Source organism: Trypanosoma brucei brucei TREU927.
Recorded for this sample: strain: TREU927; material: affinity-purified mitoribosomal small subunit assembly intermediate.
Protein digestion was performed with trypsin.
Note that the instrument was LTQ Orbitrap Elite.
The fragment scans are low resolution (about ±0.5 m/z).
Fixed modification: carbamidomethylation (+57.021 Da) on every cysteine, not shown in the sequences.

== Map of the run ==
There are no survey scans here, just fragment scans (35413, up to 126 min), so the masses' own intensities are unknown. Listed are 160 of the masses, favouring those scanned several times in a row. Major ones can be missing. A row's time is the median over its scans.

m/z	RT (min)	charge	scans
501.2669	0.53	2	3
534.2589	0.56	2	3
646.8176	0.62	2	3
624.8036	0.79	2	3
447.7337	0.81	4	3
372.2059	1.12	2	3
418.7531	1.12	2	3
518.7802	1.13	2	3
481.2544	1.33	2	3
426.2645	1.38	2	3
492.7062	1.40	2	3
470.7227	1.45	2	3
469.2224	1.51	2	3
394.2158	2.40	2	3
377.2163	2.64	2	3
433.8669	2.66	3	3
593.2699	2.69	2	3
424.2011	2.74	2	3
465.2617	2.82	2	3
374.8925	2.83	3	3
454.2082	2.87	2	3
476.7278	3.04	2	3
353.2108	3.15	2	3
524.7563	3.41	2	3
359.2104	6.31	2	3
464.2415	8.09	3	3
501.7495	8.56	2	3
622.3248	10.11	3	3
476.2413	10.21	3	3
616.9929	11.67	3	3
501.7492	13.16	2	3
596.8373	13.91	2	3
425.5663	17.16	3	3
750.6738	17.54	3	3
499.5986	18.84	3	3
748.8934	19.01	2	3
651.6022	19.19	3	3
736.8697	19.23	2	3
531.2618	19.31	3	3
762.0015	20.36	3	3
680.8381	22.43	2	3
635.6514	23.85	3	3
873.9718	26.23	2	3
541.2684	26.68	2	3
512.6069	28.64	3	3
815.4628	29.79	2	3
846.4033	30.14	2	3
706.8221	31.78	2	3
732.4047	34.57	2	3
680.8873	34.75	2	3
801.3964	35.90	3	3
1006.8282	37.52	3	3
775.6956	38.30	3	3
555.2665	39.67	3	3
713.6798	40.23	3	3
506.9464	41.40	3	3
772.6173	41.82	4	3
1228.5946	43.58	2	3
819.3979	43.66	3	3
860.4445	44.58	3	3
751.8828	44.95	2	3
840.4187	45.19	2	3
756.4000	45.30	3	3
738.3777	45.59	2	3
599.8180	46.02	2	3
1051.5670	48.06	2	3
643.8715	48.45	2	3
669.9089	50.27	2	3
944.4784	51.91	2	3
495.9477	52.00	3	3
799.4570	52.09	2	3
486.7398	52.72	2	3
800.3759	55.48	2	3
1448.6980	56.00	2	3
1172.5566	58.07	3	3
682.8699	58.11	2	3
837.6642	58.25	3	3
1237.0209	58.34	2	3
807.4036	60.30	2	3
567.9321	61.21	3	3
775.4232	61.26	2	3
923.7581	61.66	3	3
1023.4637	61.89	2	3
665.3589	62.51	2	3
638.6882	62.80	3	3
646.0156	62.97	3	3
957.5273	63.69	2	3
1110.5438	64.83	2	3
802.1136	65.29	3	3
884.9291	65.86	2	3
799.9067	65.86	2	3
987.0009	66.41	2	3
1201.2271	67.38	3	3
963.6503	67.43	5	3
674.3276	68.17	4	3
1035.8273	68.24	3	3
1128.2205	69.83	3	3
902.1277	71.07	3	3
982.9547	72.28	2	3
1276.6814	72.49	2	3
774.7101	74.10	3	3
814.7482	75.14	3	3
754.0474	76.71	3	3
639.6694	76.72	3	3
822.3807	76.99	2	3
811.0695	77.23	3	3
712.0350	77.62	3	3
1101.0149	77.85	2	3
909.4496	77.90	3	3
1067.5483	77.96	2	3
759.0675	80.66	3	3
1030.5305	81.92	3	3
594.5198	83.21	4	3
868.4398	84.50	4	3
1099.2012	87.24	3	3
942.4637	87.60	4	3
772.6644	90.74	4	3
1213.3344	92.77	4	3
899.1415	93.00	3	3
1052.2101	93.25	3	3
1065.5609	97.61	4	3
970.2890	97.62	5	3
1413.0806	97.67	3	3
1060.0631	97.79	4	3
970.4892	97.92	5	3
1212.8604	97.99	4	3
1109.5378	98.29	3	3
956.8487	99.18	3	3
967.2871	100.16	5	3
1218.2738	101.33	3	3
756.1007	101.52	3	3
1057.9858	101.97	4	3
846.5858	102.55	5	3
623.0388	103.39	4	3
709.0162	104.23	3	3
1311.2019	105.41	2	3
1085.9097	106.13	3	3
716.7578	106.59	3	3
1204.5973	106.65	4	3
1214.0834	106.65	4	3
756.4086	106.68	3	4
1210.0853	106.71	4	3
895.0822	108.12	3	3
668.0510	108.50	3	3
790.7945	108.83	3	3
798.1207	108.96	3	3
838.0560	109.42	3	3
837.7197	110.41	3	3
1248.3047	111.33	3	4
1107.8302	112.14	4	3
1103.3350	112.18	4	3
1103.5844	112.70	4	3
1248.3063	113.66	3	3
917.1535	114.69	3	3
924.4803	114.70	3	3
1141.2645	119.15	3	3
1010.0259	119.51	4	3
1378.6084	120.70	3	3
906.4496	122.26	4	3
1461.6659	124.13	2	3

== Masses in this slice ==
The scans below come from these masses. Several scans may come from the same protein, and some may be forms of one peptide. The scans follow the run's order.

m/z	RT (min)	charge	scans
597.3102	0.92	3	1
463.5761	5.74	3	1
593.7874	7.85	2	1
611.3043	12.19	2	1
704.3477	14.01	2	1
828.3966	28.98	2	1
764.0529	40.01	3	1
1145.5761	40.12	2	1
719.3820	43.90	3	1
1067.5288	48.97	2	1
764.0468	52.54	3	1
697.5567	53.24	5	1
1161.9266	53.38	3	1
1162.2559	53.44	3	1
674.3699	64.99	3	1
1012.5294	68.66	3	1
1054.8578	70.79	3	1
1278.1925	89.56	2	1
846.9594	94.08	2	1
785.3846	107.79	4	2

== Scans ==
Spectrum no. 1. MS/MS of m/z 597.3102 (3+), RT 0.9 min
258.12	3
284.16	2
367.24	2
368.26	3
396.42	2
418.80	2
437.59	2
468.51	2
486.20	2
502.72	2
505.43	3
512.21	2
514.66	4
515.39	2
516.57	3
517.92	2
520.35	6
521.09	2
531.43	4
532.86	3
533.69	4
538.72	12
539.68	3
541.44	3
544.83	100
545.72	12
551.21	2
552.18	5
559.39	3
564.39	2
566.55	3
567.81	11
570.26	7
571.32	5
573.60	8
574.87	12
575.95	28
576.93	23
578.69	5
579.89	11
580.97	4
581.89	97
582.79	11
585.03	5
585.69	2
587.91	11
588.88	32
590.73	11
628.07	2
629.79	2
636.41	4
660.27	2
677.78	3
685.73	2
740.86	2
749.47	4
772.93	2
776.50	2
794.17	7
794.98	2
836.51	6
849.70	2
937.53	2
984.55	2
Best candidate: no confident match

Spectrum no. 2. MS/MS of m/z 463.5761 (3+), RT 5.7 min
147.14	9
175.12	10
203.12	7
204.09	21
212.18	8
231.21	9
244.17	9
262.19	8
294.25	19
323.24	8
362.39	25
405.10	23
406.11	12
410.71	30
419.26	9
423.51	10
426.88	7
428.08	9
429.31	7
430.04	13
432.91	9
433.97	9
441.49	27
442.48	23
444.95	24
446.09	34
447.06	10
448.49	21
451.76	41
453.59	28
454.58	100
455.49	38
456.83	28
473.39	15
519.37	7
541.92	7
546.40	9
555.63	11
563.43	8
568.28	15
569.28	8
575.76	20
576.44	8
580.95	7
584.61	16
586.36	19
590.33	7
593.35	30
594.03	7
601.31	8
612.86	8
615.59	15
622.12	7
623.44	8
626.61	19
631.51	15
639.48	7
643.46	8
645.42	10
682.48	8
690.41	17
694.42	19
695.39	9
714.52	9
Best candidate: HTLAYINDKEGK - confident, 99%
Protein: Succinate dehydrogenase [ubiquinone] flavoprotein subunit, mitochondrial (Tb08.30K1.380, Q57TV5)
Interpreted peaks:
  147.14 y1+
  204.09 y2+
  212.18 b4++
  231.21 y4++ or y6+++
  519.37 y9++
  568.28 b5-H2O+
  569.28 b5-H2O+ isotope
  575.76 y10++
  576.44 y5+
  586.36 b5+
  593.35 b10++
  622.12 b11++
  626.61 y11++
  690.41 y6+

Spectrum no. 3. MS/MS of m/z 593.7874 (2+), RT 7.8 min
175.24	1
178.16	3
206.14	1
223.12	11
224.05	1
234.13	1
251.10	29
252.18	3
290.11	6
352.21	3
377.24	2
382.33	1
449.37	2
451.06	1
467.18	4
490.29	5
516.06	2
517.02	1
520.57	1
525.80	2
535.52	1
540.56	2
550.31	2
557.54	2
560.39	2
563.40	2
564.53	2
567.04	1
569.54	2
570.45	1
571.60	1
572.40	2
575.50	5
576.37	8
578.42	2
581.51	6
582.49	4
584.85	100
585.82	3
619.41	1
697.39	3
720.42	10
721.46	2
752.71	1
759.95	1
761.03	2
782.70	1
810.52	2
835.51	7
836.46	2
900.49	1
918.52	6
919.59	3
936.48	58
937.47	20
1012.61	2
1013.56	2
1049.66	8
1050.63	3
Best candidate: HLTDTELSDR - confident, 99%
Protein: 3-hydroxyacyl-CoA dehydrogenase C-terminal domain-containing protein (Tb10.70.3190, Q38BJ2)
Interpreted peaks:
  223.12 a2+
  251.10 b2+
  290.11 y2+
  352.21 b3+
  467.18 b4+
  490.29 y4+
  584.85 prec-H2O++
  697.39 b6+
  720.42 y6+
  721.46 y6+ isotope
  835.51 y7+
  836.46 y7+ isotope
  918.52 y8-H2O+
  919.59 y8-H2O+ isotope
  936.48 y8+
  937.47 y8+ isotope
  1049.66 y9+
  1050.63 y9+ isotope

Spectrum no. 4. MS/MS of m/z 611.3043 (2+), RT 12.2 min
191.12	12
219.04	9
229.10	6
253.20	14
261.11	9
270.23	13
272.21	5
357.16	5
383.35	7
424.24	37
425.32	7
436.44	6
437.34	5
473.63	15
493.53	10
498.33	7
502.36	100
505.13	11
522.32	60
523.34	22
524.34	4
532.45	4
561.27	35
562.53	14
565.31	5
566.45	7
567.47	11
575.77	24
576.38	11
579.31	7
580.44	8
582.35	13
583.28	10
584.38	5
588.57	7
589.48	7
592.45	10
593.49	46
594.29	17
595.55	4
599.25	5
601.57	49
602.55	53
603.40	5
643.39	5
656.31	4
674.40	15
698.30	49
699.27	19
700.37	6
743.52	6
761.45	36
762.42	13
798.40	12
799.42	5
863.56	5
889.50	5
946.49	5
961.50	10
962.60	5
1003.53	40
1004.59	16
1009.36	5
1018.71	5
Best candidate: AFGGQSIHYGGK - confident, 99%
Protein: Succinate dehydrogenase [ubiquinone] flavoprotein subunit, mitochondrial (Tb08.30K1.380, Q57TV5)
Interpreted peaks:
  191.12 a2+
  219.04 b2+
  261.11 y3+
  424.24 y4+
  425.32 y4+ isotope
  502.36 y10++
  561.27 y5+
  575.77 y11++
  602.55 prec-H2O++
  643.39 b7-H2O+
  674.40 y6+
  743.52 y7-H2O+
  761.45 y7+
  762.42 y7+ isotope
  798.40 b8+
  799.42 b8+ isotope
  889.50 y8+
  946.49 y9+
  961.50 b9+
  962.60 b9+ isotope
  1003.53 y10+
  1004.59 y10+ isotope

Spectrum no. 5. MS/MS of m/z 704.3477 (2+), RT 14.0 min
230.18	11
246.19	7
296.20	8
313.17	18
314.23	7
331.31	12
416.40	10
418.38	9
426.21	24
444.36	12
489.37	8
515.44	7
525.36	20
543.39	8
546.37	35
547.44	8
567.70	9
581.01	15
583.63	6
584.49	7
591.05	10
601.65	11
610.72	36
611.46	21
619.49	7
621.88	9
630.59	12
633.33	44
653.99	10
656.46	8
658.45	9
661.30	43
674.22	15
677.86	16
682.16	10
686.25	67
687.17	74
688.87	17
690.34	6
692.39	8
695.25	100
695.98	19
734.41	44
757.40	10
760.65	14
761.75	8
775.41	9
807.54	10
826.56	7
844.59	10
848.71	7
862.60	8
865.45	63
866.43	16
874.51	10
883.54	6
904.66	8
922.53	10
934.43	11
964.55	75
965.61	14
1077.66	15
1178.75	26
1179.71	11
Best candidate: TQTIVMTSGANER - confident, 99%
Protein: Uncharacterized protein (TB927.1.4160, Q4GYG2)
Interpreted peaks:
  230.18 b2+
  313.17 b3-H2O+
  331.31 b3+
  416.40 a4+
  418.38 y3+
  444.36 b4+
  489.37 y4+
  515.44 a5+
  525.36 b5-H2O+
  543.39 b5+
  546.37 y5+
  547.44 y5+ isotope
  633.33 y6+
  653.99 y12++
  656.46 b6-H2O+
  695.25 prec-H2O++
  734.41 y7+
  757.40 b7-H2O+
  775.41 b7+
  844.59 b8-H2O+
  862.60 b8+
  865.45 y8+
  866.43 y8+ isotope
  964.55 y9+
  965.61 y9+ isotope
  1077.66 y10+
  1178.75 y11+
  1179.71 y11+ isotope

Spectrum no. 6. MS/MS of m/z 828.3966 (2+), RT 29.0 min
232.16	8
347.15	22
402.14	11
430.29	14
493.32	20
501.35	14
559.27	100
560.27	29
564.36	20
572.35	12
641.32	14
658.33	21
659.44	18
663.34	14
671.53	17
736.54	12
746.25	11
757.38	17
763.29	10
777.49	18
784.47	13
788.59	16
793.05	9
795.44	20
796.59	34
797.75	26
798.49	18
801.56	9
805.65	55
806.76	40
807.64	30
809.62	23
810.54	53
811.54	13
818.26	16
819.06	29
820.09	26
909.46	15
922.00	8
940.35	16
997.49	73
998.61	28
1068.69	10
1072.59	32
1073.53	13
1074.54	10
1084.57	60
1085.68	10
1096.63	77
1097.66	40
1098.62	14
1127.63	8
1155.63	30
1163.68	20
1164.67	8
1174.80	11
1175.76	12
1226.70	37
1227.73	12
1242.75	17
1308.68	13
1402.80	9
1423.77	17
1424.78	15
Best candidate: AAMGVAASGYNVACVSK - confident, 99%
Protein: Succinate dehydrogenase [ubiquinone] flavoprotein subunit, mitochondrial (Tb08.30K1.380, Q57TV5)
Interpreted peaks:
  430.29 b5+
  493.32 y4+
  501.35 b6+
  564.36 y5+
  572.35 b7+
  641.32 b8-H2O+
  663.34 y6+
  757.38 y15++
  777.49 y7+
  793.05 y16++
  997.49 y9+
  998.61 y9+ isotope
  1084.57 y10+
  1085.68 y10+ isotope
  1155.63 y11+
  1163.68 b13+
  1164.67 b13+ isotope
  1226.70 y12+
  1227.73 y12+ isotope
  1308.68 y13-NH3+

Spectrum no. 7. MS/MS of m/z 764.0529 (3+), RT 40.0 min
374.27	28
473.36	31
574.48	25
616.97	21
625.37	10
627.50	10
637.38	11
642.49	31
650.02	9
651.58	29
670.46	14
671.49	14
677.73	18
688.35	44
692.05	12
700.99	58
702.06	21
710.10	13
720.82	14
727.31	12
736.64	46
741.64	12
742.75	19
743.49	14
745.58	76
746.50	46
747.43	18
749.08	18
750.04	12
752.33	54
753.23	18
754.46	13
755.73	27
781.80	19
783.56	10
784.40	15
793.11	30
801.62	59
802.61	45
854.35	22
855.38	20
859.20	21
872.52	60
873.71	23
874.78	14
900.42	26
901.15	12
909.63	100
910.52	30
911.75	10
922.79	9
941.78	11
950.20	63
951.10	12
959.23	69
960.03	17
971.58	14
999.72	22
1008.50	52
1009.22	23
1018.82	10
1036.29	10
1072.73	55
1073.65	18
Best candidate: RGGFYTYGADGSSVALNTVVQK - confident, 99%
Protein: 3-hydroxyacyl-CoA dehydrogenase C-terminal domain-containing protein (Tb10.70.3190, Q38BJ2)
Interpreted peaks:
  374.27 y3+
  473.36 y4+
  574.48 y5+
  616.97 b12++
  670.46 y6-H2O+
  688.35 y6+
  700.99 b14-H2O++
  710.10 b14++
  745.58 b15++
  783.56 y7-H2O+
  793.11 b16-H2O++
  801.62 y7+
  859.20 b17++
  872.52 y8+
  873.71 y8+ isotope
  909.63 b18++
  950.20 b19-H2O++
  959.23 b19++
  971.58 y9+
  1008.50 b20++
  1072.73 b21++

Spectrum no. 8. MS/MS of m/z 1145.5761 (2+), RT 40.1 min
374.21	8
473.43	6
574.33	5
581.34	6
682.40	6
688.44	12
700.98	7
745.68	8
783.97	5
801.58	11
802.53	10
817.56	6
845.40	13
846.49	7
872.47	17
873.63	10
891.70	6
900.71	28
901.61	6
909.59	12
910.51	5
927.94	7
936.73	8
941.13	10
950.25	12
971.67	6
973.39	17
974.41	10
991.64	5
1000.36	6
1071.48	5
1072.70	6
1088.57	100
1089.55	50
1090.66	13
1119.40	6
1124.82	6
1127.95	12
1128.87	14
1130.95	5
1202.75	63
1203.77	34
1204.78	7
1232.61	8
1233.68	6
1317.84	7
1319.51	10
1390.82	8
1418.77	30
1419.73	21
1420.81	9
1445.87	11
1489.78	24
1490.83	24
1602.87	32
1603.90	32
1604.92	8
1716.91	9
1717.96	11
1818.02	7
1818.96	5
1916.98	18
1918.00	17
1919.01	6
Same neutral mass as scan 7, in a different charge state and at about the same time. The peaks in common include that scan's b21++, y3+, y4+, y5+, y6+, y7+, y8+ and y9+.
Best candidate: RGGFYTYGADGSSVALNTVVQK - confident, 99%
Protein: 3-hydroxyacyl-CoA dehydrogenase C-terminal domain-containing protein (Tb10.70.3190, Q38BJ2)
Interpreted peaks:
  374.21 y3+
  473.43 y4+
  574.33 y5+
  581.34 b5+
  682.40 b6+
  688.44 y6+
  801.58 y7+
  817.56 a7+
  845.40 b7+
  846.49 b7+ isotope
  872.47 y8+
  873.63 y8+ isotope
  909.59 b18++
  971.67 y9+
  973.39 b9+
  974.41 b9+ isotope
  1071.48 b10-NH3+
  1072.70 b21++
  1088.57 b10+
  1089.55 b10+ isotope
  1202.75 y12+
  1203.77 y12+ isotope
  1232.61 b12+
  1233.68 b12+ isotope
  1317.84 y13+
  1319.51 b13+
  1418.77 b14+
  1419.73 b14+ isotope
  1445.87 y15+
  1489.78 b15+
  1490.83 b15+ isotope
  1602.87 b16+
  1603.90 b16+ isotope
  1716.91 b17+
  1717.96 b17+ isotope
  1818.02 b18+
  1818.96 b18+ isotope
  1916.98 b19+
  1918.00 b19+ isotope

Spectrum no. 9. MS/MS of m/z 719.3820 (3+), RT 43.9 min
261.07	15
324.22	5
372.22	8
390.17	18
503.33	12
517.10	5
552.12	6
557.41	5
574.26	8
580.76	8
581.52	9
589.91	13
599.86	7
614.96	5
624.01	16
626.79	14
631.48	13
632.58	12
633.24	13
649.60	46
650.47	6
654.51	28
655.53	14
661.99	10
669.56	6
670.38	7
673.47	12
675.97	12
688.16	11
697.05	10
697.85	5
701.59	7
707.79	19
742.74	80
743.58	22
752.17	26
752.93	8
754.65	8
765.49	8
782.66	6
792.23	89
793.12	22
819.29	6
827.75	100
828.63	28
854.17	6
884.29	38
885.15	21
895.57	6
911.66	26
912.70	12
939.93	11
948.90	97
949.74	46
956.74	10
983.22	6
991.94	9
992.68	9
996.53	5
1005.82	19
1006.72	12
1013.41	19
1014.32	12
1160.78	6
Best candidate: MEELAVWHGAHLQPSPLLK - confident, 99%
Protein: 3-hydroxyacyl-CoA dehydrogenase C-terminal domain-containing protein (Tb10.70.3190, Q38BJ2)
Interpreted peaks:
  261.07 b2+
  372.22 b3-H2O+
  390.17 b3+
  503.33 b4+
  517.10 y9++
  557.41 y5+
  574.26 b5+
  580.76 y11++
  631.48 b11++
  649.60 y12++
  654.51 y6+
  655.53 y6+ isotope
  673.47 b6+
  675.97 y18+++
  688.16 b12++
  742.74 y13++
  752.17 b13++
  765.49 y7-NH3+
  782.66 y7+
  792.23 y14++
  827.75 y15++
  884.29 y16++
  895.57 y8+
  948.90 y17++ or b17++
  996.53 b8+
  1005.82 b18++
  1013.41 y18++
  1160.78 y11+

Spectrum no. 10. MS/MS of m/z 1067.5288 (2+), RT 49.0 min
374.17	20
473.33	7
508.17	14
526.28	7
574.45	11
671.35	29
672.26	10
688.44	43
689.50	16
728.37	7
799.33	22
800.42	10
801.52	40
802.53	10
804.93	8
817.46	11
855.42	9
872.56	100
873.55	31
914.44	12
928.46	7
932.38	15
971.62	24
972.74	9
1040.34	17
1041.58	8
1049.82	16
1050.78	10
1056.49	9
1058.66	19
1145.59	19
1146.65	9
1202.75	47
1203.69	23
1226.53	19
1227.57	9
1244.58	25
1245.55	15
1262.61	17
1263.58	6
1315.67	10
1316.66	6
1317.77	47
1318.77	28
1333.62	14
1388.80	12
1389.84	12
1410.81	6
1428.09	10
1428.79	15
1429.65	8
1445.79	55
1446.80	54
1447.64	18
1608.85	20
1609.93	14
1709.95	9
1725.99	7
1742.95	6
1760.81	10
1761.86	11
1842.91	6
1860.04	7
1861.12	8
Relative to scan 7, the neutral mass is about 156.09 Da lighter. Shared peaks include that scan's y3+, y4+, y5+, y6+, y7+, y8+ and y9+.
Best candidate: GGFYTYGADGSSVALNTVVQK - confident, 99%
Protein: 3-hydroxyacyl-CoA dehydrogenase C-terminal domain-containing protein (Tb10.70.3190, Q38BJ2)
Interpreted peaks:
  374.17 y3+
  473.33 y4+
  508.17 b5-H2O+
  526.28 b5+
  574.45 y5+
  671.35 b6-H2O+
  672.26 b6-H2O+ isotope
  688.44 y6+
  689.50 y6+ isotope
  728.37 b7-H2O+
  799.33 b8-H2O+
  800.42 b8-H2O+ isotope
  801.52 y7+
  802.53 y7+ isotope
  804.93 y16++
  817.46 b8+
  855.42 y17++ or y8-NH3+
  872.56 y8+
  873.55 y8+ isotope
  914.44 b9-H2O+
  932.38 b9+
  971.62 y9+
  972.74 y9+ isotope
  1058.66 y10+
  1145.59 y11+
  1146.65 y11+ isotope
  1202.75 y12+
  1203.69 y12+ isotope
  1244.58 b13-H2O+
  1245.55 b13-H2O+ isotope
  1262.61 b13+
  1263.58 b13+ isotope
  1315.67 b14-H2O+
  1316.66 b14-H2O+ isotope
  1317.77 y13+
  1318.77 y13+ isotope
  1333.62 b14+
  1388.80 y14+
  1389.84 y14+ isotope
  1428.79 y15-NH3+
  1429.65 y15-NH3+ isotope
  1445.79 y15+
  1446.80 y15+ isotope
  1608.85 y16+
  1609.93 y16+ isotope
  1709.95 y17+
  1742.95 b18-H2O+
  1760.81 b18+
  1761.86 b18+ isotope
  1842.91 b19-NH3+
  1860.04 b19+
  1861.12 b19+ isotope

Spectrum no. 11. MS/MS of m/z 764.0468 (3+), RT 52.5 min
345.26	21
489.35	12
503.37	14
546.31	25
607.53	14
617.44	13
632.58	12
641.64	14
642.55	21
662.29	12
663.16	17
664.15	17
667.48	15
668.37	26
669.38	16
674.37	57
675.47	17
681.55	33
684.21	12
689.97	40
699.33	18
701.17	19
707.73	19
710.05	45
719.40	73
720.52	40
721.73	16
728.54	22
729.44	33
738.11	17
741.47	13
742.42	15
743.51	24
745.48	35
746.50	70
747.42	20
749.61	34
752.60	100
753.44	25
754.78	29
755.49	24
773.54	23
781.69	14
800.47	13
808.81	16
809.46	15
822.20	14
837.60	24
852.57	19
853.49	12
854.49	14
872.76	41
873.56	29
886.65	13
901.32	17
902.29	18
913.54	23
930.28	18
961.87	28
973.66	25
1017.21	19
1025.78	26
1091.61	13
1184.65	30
Best candidate: AYPVIDHTFDCVVVGAGGSGLR - probable, 90%
Protein: Succinate dehydrogenase [ubiquinone] flavoprotein subunit, mitochondrial (Tb08.30K1.380, Q57TV5)
Interpreted peaks:
  345.26 y3+
  489.35 y5+
  546.31 y6+
  617.44 y7+
  674.37 y8+
  675.47 y8+ isotope
  710.05 b12++
  755.49 y9-H2O+
  773.54 y9+
  808.81 b14++
  837.60 b15++
  854.49 y10-H2O+
  872.76 y10+ or b16++
  973.66 b19++

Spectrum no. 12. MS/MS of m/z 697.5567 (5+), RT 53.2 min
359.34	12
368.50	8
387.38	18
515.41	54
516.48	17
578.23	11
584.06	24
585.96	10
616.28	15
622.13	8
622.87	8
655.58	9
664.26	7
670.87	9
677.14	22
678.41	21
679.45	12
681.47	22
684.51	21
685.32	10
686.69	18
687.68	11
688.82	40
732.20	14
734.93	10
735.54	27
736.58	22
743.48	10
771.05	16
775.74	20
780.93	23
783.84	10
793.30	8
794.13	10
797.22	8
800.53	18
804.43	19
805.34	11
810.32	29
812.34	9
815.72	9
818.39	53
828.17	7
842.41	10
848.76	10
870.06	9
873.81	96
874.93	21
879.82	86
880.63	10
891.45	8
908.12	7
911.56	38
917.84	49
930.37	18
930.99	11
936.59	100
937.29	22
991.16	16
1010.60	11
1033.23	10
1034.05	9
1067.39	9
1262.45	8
Best candidate: LIEETSHMNDHRNPLIHDWLPSIGYQVLR - probable, 90%
Protein: 3-hydroxyacyl-CoA dehydrogenase C-terminal domain-containing protein (Tb10.70.3190, Q38BJ2)
Interpreted peaks:
  368.50 y6++
  387.38 y3+
  515.41 y4+
  516.48 y4+ isotope
  585.96 b10++
  678.41 y5+
  679.45 y5+ isotope
  735.54 y6+
  818.39 b20+++
  879.82 b22+++
  936.59 b24+++

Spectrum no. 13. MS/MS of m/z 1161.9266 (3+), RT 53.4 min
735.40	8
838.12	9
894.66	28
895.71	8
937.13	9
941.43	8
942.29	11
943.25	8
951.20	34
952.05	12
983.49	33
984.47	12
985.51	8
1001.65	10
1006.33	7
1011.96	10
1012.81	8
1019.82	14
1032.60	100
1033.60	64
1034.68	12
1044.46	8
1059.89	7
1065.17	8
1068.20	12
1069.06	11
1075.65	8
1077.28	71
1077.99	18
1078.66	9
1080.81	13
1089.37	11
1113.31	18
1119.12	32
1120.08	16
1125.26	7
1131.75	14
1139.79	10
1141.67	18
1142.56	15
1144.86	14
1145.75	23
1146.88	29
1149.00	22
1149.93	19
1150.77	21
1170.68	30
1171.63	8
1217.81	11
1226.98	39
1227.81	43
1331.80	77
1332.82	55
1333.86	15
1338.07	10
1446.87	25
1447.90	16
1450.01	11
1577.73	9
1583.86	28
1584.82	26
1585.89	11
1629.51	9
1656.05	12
Best candidate: LIEETSHMNDHRNPLIHDWLPSIGYQVLR - confident, 99%
Protein: 3-hydroxyacyl-CoA dehydrogenase C-terminal domain-containing protein (Tb10.70.3190, Q38BJ2)
Interpreted peaks:
  735.40 y6+
  838.12 b14++
  894.66 b15++
  941.43 b8+
  951.20 b16++
  1019.82 b17++
  1032.60 y9+
  1033.60 y9+ isotope
  1068.20 b18-H2O++
  1077.28 b18++
  1089.37 y18++
  1145.75 y10+
  1217.81 b20-H2O++
  1226.98 b20++
  1331.80 y11+
  1332.82 y11+ isotope
  1338.07 y22++
  1446.87 y12+
  1447.90 y12+ isotope
  1450.01 y24++
  1577.73 b13+
  1583.86 y13+
  1584.82 y13+ isotope
  1629.51 y27++

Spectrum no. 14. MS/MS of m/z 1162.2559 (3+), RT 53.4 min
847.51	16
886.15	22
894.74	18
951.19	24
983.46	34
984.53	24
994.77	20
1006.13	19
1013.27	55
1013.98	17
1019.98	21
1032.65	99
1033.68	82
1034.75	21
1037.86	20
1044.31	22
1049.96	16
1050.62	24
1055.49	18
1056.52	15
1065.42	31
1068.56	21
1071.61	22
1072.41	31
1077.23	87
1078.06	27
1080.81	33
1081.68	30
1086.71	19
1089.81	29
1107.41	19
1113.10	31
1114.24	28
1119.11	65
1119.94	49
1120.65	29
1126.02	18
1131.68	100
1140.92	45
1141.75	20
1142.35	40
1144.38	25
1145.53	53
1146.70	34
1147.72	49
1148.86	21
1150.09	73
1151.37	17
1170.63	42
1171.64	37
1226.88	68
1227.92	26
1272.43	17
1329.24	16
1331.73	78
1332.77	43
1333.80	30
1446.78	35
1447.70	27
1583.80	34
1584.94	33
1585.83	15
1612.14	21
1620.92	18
Relative to scan 13, this peptide measures about 0.99 Da heavier. Shared peaks include scan 13's b17++, b20++, y9+, y10+, y11+, y12+ and y13+.
Best candidate: LIEETSHMN[+0.9840]DHRNPLIHDWLPSIGYQVLR - likely, 65%; or LIEETSHMNDHRN[+0.9840]PLIHDWLPSIGYQVLR - unlikely, 5%; or LIEETSHMNDHRNPLIHDWLPSIGYQVLR picked at isotope +1 - unlikely, 5%
Protein: 3-hydroxyacyl-CoA dehydrogenase C-terminal domain-containing protein (Tb10.70.3190, Q38BJ2), if the peptide is right
Interpreted peaks under the best match:
  1019.98 b17++
  1032.65 y9+
  1033.68 y9+ isotope
  1068.56 b18-H2O++
  1145.53 y10+
  1146.70 y10+ isotope
  1170.63 b19++
  1226.88 b20++
  1331.73 y11+
  1332.77 y11+ isotope
  1446.78 y12+
  1447.70 y12+ isotope
  1583.80 y13+
  1584.94 y13+ isotope
  1620.92 y27-H2O++

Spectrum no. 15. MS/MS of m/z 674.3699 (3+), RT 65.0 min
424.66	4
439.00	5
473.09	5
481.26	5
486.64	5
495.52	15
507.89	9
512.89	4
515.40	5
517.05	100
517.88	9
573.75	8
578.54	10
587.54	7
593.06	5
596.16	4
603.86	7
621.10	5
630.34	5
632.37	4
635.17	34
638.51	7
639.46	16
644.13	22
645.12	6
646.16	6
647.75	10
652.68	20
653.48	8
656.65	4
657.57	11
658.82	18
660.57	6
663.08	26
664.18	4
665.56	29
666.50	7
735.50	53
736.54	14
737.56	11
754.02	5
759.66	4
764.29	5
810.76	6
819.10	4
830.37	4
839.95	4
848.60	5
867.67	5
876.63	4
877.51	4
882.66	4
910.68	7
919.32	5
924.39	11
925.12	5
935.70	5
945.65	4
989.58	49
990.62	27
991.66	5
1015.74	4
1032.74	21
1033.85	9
Relative to scan 13, the neutral mass is about 1462.67 Da lighter. Shared peaks include scan 13's y6+ and y9+. Moved by the same mass, divided by the ion's charge: scan 13's b20++ to 495.52 (b8++ here).
Best candidate: NPLIHDWLPSIGYQVLR - confident, 99%
Protein: 3-hydroxyacyl-CoA dehydrogenase C-terminal domain-containing protein (Tb10.70.3190, Q38BJ2)
Interpreted peaks:
  495.52 b8++
  507.89 y9-H2O++
  515.40 y4+
  517.05 y9++
  573.75 y10++
  578.54 b10-H2O++
  635.17 b11-H2O++
  644.13 b11++
  657.57 y11-H2O++
  735.50 y6+
  736.54 y6+ isotope
  848.60 y7+
  876.63 b7+
  924.39 b16++
  935.70 y8+
  989.58 b8+
  990.62 b8+ isotope
  1032.74 y9+
  1033.85 y9+ isotope

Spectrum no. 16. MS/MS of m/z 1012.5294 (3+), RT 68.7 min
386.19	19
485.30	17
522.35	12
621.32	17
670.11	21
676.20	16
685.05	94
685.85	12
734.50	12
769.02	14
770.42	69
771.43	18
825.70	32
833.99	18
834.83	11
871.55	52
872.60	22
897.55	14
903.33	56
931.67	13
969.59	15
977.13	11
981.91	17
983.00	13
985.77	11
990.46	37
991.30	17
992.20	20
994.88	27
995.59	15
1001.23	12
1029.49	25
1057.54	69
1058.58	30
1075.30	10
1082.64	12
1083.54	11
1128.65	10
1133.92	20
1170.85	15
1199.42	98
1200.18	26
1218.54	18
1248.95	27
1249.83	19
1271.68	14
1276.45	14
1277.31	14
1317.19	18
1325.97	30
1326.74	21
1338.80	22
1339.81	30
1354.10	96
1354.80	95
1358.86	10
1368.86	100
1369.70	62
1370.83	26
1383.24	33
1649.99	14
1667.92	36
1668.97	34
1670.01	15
Best candidate: ESIPIVPTVHYSMGGVPTLWTGEVVNPR - probable, 90%
Protein: Succinate dehydrogenase [ubiquinone] flavoprotein subunit, mitochondrial (Tb08.30K1.380, Q57TV5)
Interpreted peaks:
  386.19 y3+
  485.30 y4+
  522.35 b5-H2O+
  621.32 b6-H2O+
  685.05 y12++
  734.50 y13++
  770.42 y7+
  771.43 y7+ isotope
  825.70 b16-H2O++
  871.55 y8+
  872.60 y8+ isotope
  981.91 y18++
  990.46 b19++
  1057.54 y9+
  1058.58 y9+ isotope
  1133.92 b21++
  1170.85 y10+
  1199.42 y22++
  1248.95 y23++
  1271.68 y11+
  1276.45 b24++
  1325.97 b25++
  1354.10 y25++
  1368.86 y12+
  1369.70 y12+ isotope
  1649.99 b16-H2O+
  1667.92 b16+
  1668.97 b16+ isotope

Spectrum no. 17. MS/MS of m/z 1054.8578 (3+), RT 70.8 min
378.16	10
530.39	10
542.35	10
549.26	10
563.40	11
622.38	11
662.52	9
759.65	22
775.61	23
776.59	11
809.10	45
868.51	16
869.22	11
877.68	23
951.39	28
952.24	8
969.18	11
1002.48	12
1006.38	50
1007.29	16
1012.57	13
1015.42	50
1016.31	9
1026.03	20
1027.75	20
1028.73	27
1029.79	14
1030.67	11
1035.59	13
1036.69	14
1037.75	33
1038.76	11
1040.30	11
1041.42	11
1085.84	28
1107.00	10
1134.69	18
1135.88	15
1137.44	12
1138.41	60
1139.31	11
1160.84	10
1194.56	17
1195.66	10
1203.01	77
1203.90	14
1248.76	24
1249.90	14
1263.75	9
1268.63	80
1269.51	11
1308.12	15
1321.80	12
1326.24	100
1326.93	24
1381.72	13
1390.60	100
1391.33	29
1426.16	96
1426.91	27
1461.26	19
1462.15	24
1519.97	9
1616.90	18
Best candidate: AGLAAEDMEFVQFHPTGIYGPGVLITEGSR - confident, 99%
Protein: Succinate dehydrogenase [ubiquinone] flavoprotein subunit, mitochondrial (Tb08.30K1.380, Q57TV5)
Interpreted peaks:
  549.26 y5+
  662.52 y6+
  775.61 y7+
  776.59 y7+ isotope
  809.10 y16++
  877.68 y17++
  951.39 y18++
  1006.38 y19-H2O++ or y28-H2O+++
  1012.57 y28+++
  1015.42 y19++
  1028.73 y10+
  1029.79 y10+ isotope
  1035.59 b10+
  1085.84 y11+
  1134.69 b11+
  1135.88 b11+ isotope
  1138.41 y21++
  1203.01 y22++
  1248.76 y12+
  1249.90 y12+ isotope
  1268.63 y23++
  1308.12 b25++
  1390.60 y25++
  1426.16 y26++
  1461.26 y27++
  1519.97 y15+
  1616.90 y16+

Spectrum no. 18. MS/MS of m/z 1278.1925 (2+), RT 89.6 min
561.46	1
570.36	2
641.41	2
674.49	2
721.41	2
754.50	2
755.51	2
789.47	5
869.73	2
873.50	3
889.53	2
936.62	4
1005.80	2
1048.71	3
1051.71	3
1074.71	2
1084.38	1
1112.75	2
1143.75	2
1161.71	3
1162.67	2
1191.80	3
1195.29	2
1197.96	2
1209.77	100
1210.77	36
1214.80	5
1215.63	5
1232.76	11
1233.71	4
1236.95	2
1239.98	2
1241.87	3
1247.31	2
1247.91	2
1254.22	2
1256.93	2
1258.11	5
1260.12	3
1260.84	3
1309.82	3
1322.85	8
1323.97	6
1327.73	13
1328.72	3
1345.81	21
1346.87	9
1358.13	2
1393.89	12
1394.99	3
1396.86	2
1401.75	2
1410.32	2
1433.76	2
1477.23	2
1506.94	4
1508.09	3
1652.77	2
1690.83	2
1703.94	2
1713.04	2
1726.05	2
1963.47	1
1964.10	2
Best candidate: SYLDLPETEIALPPLIDVSIAER picked at isotope +1 - probable, 90%
Protein: Uncharacterized protein (TB927.1.4160, Q4GYG2)
Interpreted peaks:
  674.49 y6+
  789.47 y7+
  1048.71 b9+
  1112.75 y10+
  1161.71 b10+
  1162.67 b10+ isotope
  1191.80 y11-H2O+
  1209.77 y11+
  1210.77 y11+ isotope
  1214.80 b11-H2O+
  1215.63 b11-H2O+ isotope
  1232.76 b11+
  1233.71 b11+ isotope
  1322.85 y12+
  1323.97 y12+ isotope
  1327.73 b12-H2O+
  1328.72 b12-H2O+ isotope
  1345.81 b12+
  1346.87 b12+ isotope
  1393.89 y13+
  1394.99 y13+ isotope
  1506.94 y14+
  1508.09 y14+ isotope

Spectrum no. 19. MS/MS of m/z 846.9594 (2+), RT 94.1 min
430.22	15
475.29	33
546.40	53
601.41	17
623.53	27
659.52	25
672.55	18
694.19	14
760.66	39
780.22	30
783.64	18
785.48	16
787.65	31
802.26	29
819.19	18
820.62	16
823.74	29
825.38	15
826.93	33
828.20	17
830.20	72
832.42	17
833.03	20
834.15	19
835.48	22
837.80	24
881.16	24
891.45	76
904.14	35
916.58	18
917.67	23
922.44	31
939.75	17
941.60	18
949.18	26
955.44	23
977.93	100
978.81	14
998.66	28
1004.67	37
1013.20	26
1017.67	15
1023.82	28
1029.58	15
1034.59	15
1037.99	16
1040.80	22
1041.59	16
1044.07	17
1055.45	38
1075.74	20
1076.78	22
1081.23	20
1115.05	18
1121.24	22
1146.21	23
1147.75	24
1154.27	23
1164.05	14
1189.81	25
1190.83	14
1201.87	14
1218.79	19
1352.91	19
Best candidate: NLLYNALMTIASAAAR - confident, 99%
Protein: Succinate dehydrogenase [ubiquinone] flavoprotein subunit, mitochondrial (Tb08.30K1.380, Q57TV5)
Interpreted peaks:
  475.29 y5+
  546.40 y6+
  601.41 b5-NH3+
  659.52 y7+
  672.55 b6-NH3+
  760.66 y8+
  785.48 b7-NH3+
  891.45 y9+
  916.58 b8-NH3+
  1004.67 y10+
  1017.67 b9-NH3+
  1034.59 b9+
  1075.74 y11+
  1147.75 b10+
  1189.81 y12+
  1190.83 y12+ isotope
  1218.79 b11+
  1352.91 y13+

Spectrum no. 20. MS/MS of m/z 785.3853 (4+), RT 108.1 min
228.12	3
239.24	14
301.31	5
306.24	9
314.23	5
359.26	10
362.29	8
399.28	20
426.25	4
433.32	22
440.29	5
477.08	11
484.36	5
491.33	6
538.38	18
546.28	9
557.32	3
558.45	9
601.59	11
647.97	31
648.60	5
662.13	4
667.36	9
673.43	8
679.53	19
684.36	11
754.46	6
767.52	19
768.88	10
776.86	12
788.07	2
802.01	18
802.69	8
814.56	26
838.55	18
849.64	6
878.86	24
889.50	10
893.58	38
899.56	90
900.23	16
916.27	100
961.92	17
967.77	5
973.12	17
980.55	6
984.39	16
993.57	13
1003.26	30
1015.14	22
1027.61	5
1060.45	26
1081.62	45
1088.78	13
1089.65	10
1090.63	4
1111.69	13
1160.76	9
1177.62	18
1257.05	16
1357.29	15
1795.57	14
Best candidate: unknown

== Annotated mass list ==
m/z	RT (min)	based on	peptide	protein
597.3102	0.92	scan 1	unassigned	-
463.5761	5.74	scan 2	HTLAYINDKEGK	Tb08.30K1.380
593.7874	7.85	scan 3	HLTDTELSDR	3-hydroxyacyl-CoA dehydrogenase C-terminal domain-containing protein (Q38BJ2)
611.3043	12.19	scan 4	AFGGQSIHYGGK	Tb08.30K1.380
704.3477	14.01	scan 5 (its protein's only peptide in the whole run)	TQTIVMTSGANER	Uncharacterized protein (Q4GYG2) (rests on one peptide)
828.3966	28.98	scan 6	AAMGVAASGYNVACVSK	Tb08.30K1.380
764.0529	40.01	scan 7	RGGFYTYGADGSSVALNTVVQK	3-hydroxyacyl-CoA dehydrogenase C-terminal domain-containing protein (Q38BJ2)
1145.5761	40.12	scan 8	RGGFYTYGADGSSVALNTVVQK	3-hydroxyacyl-CoA dehydrogenase C-terminal domain-containing protein (Q38BJ2)
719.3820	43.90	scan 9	MEELAVWHGAHLQPSPLLK	3-hydroxyacyl-CoA dehydrogenase C-terminal domain-containing protein (Q38BJ2)
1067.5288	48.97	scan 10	GGFYTYGADGSSVALNTVVQK	3-hydroxyacyl-CoA dehydrogenase C-terminal domain-containing protein (Q38BJ2)
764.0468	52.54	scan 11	AYPVIDHTFDCVVVGAGGSGLR	Tb08.30K1.380
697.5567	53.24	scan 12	LIEETSHMNDHRNPLIHDWLPSIGYQVLR	3-hydroxyacyl-CoA dehydrogenase C-terminal domain-containing protein (Q38BJ2)
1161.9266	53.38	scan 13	LIEETSHMNDHRNPLIHDWLPSIGYQVLR	3-hydroxyacyl-CoA dehydrogenase C-terminal domain-containing protein (Q38BJ2)
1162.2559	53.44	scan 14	LIEETSHMN[+0.9840]DHRNPLIHDWLPSIGYQVLR (uncertain)	3-hydroxyacyl-CoA dehydrogenase C-terminal domain-containing protein (Q38BJ2), if the peptide is right
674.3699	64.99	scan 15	NPLIHDWLPSIGYQVLR	3-hydroxyacyl-CoA dehydrogenase C-terminal domain-containing protein (Q38BJ2)
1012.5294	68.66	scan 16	ESIPIVPTVHYSMGGVPTLWTGEVVNPR	Tb08.30K1.380
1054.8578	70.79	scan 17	AGLAAEDMEFVQFHPTGIYGPGVLITEGSR	Tb08.30K1.380
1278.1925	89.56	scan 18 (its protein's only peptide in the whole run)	SYLDLPETEIALPPLIDVSIAER picked at isotope +1	Uncharacterized protein (Q4GYG2) (rests on one peptide)
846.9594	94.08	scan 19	NLLYNALMTIASAAAR	Tb08.30K1.380
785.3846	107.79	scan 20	unassigned	-

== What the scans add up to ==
- Scans 2, 4, 6, 11, 16, 17 and 19: 7 peptides of Succinate dehydrogenase [ubiquinone] flavoprotein subunit, mitochondrial (Tb08.30K1.380, Q57TV5). These scans cover residues 16-54, 134-145, 244-273, 359-386, 533-548 and 571-582 of its 609 residues.
- Scans 3, 7, 8, 9, 10, 12, 13 and 15: 6 peptides of 3-hydroxyacyl-CoA dehydrogenase C-terminal domain-containing protein (Tb10.70.3190, Q38BJ2). These scans cover residues 1008-1036, 1050-1071, 1077-1086 and 1143-1161 of its 1183 residues. Scan 14 may belong here too.
- Scans 5 and 18: 2 peptides of Uncharacterized protein (TB927.1.4160, Q4GYG2). These scans cover residues 76-98 and 125-137 of its 166 residues.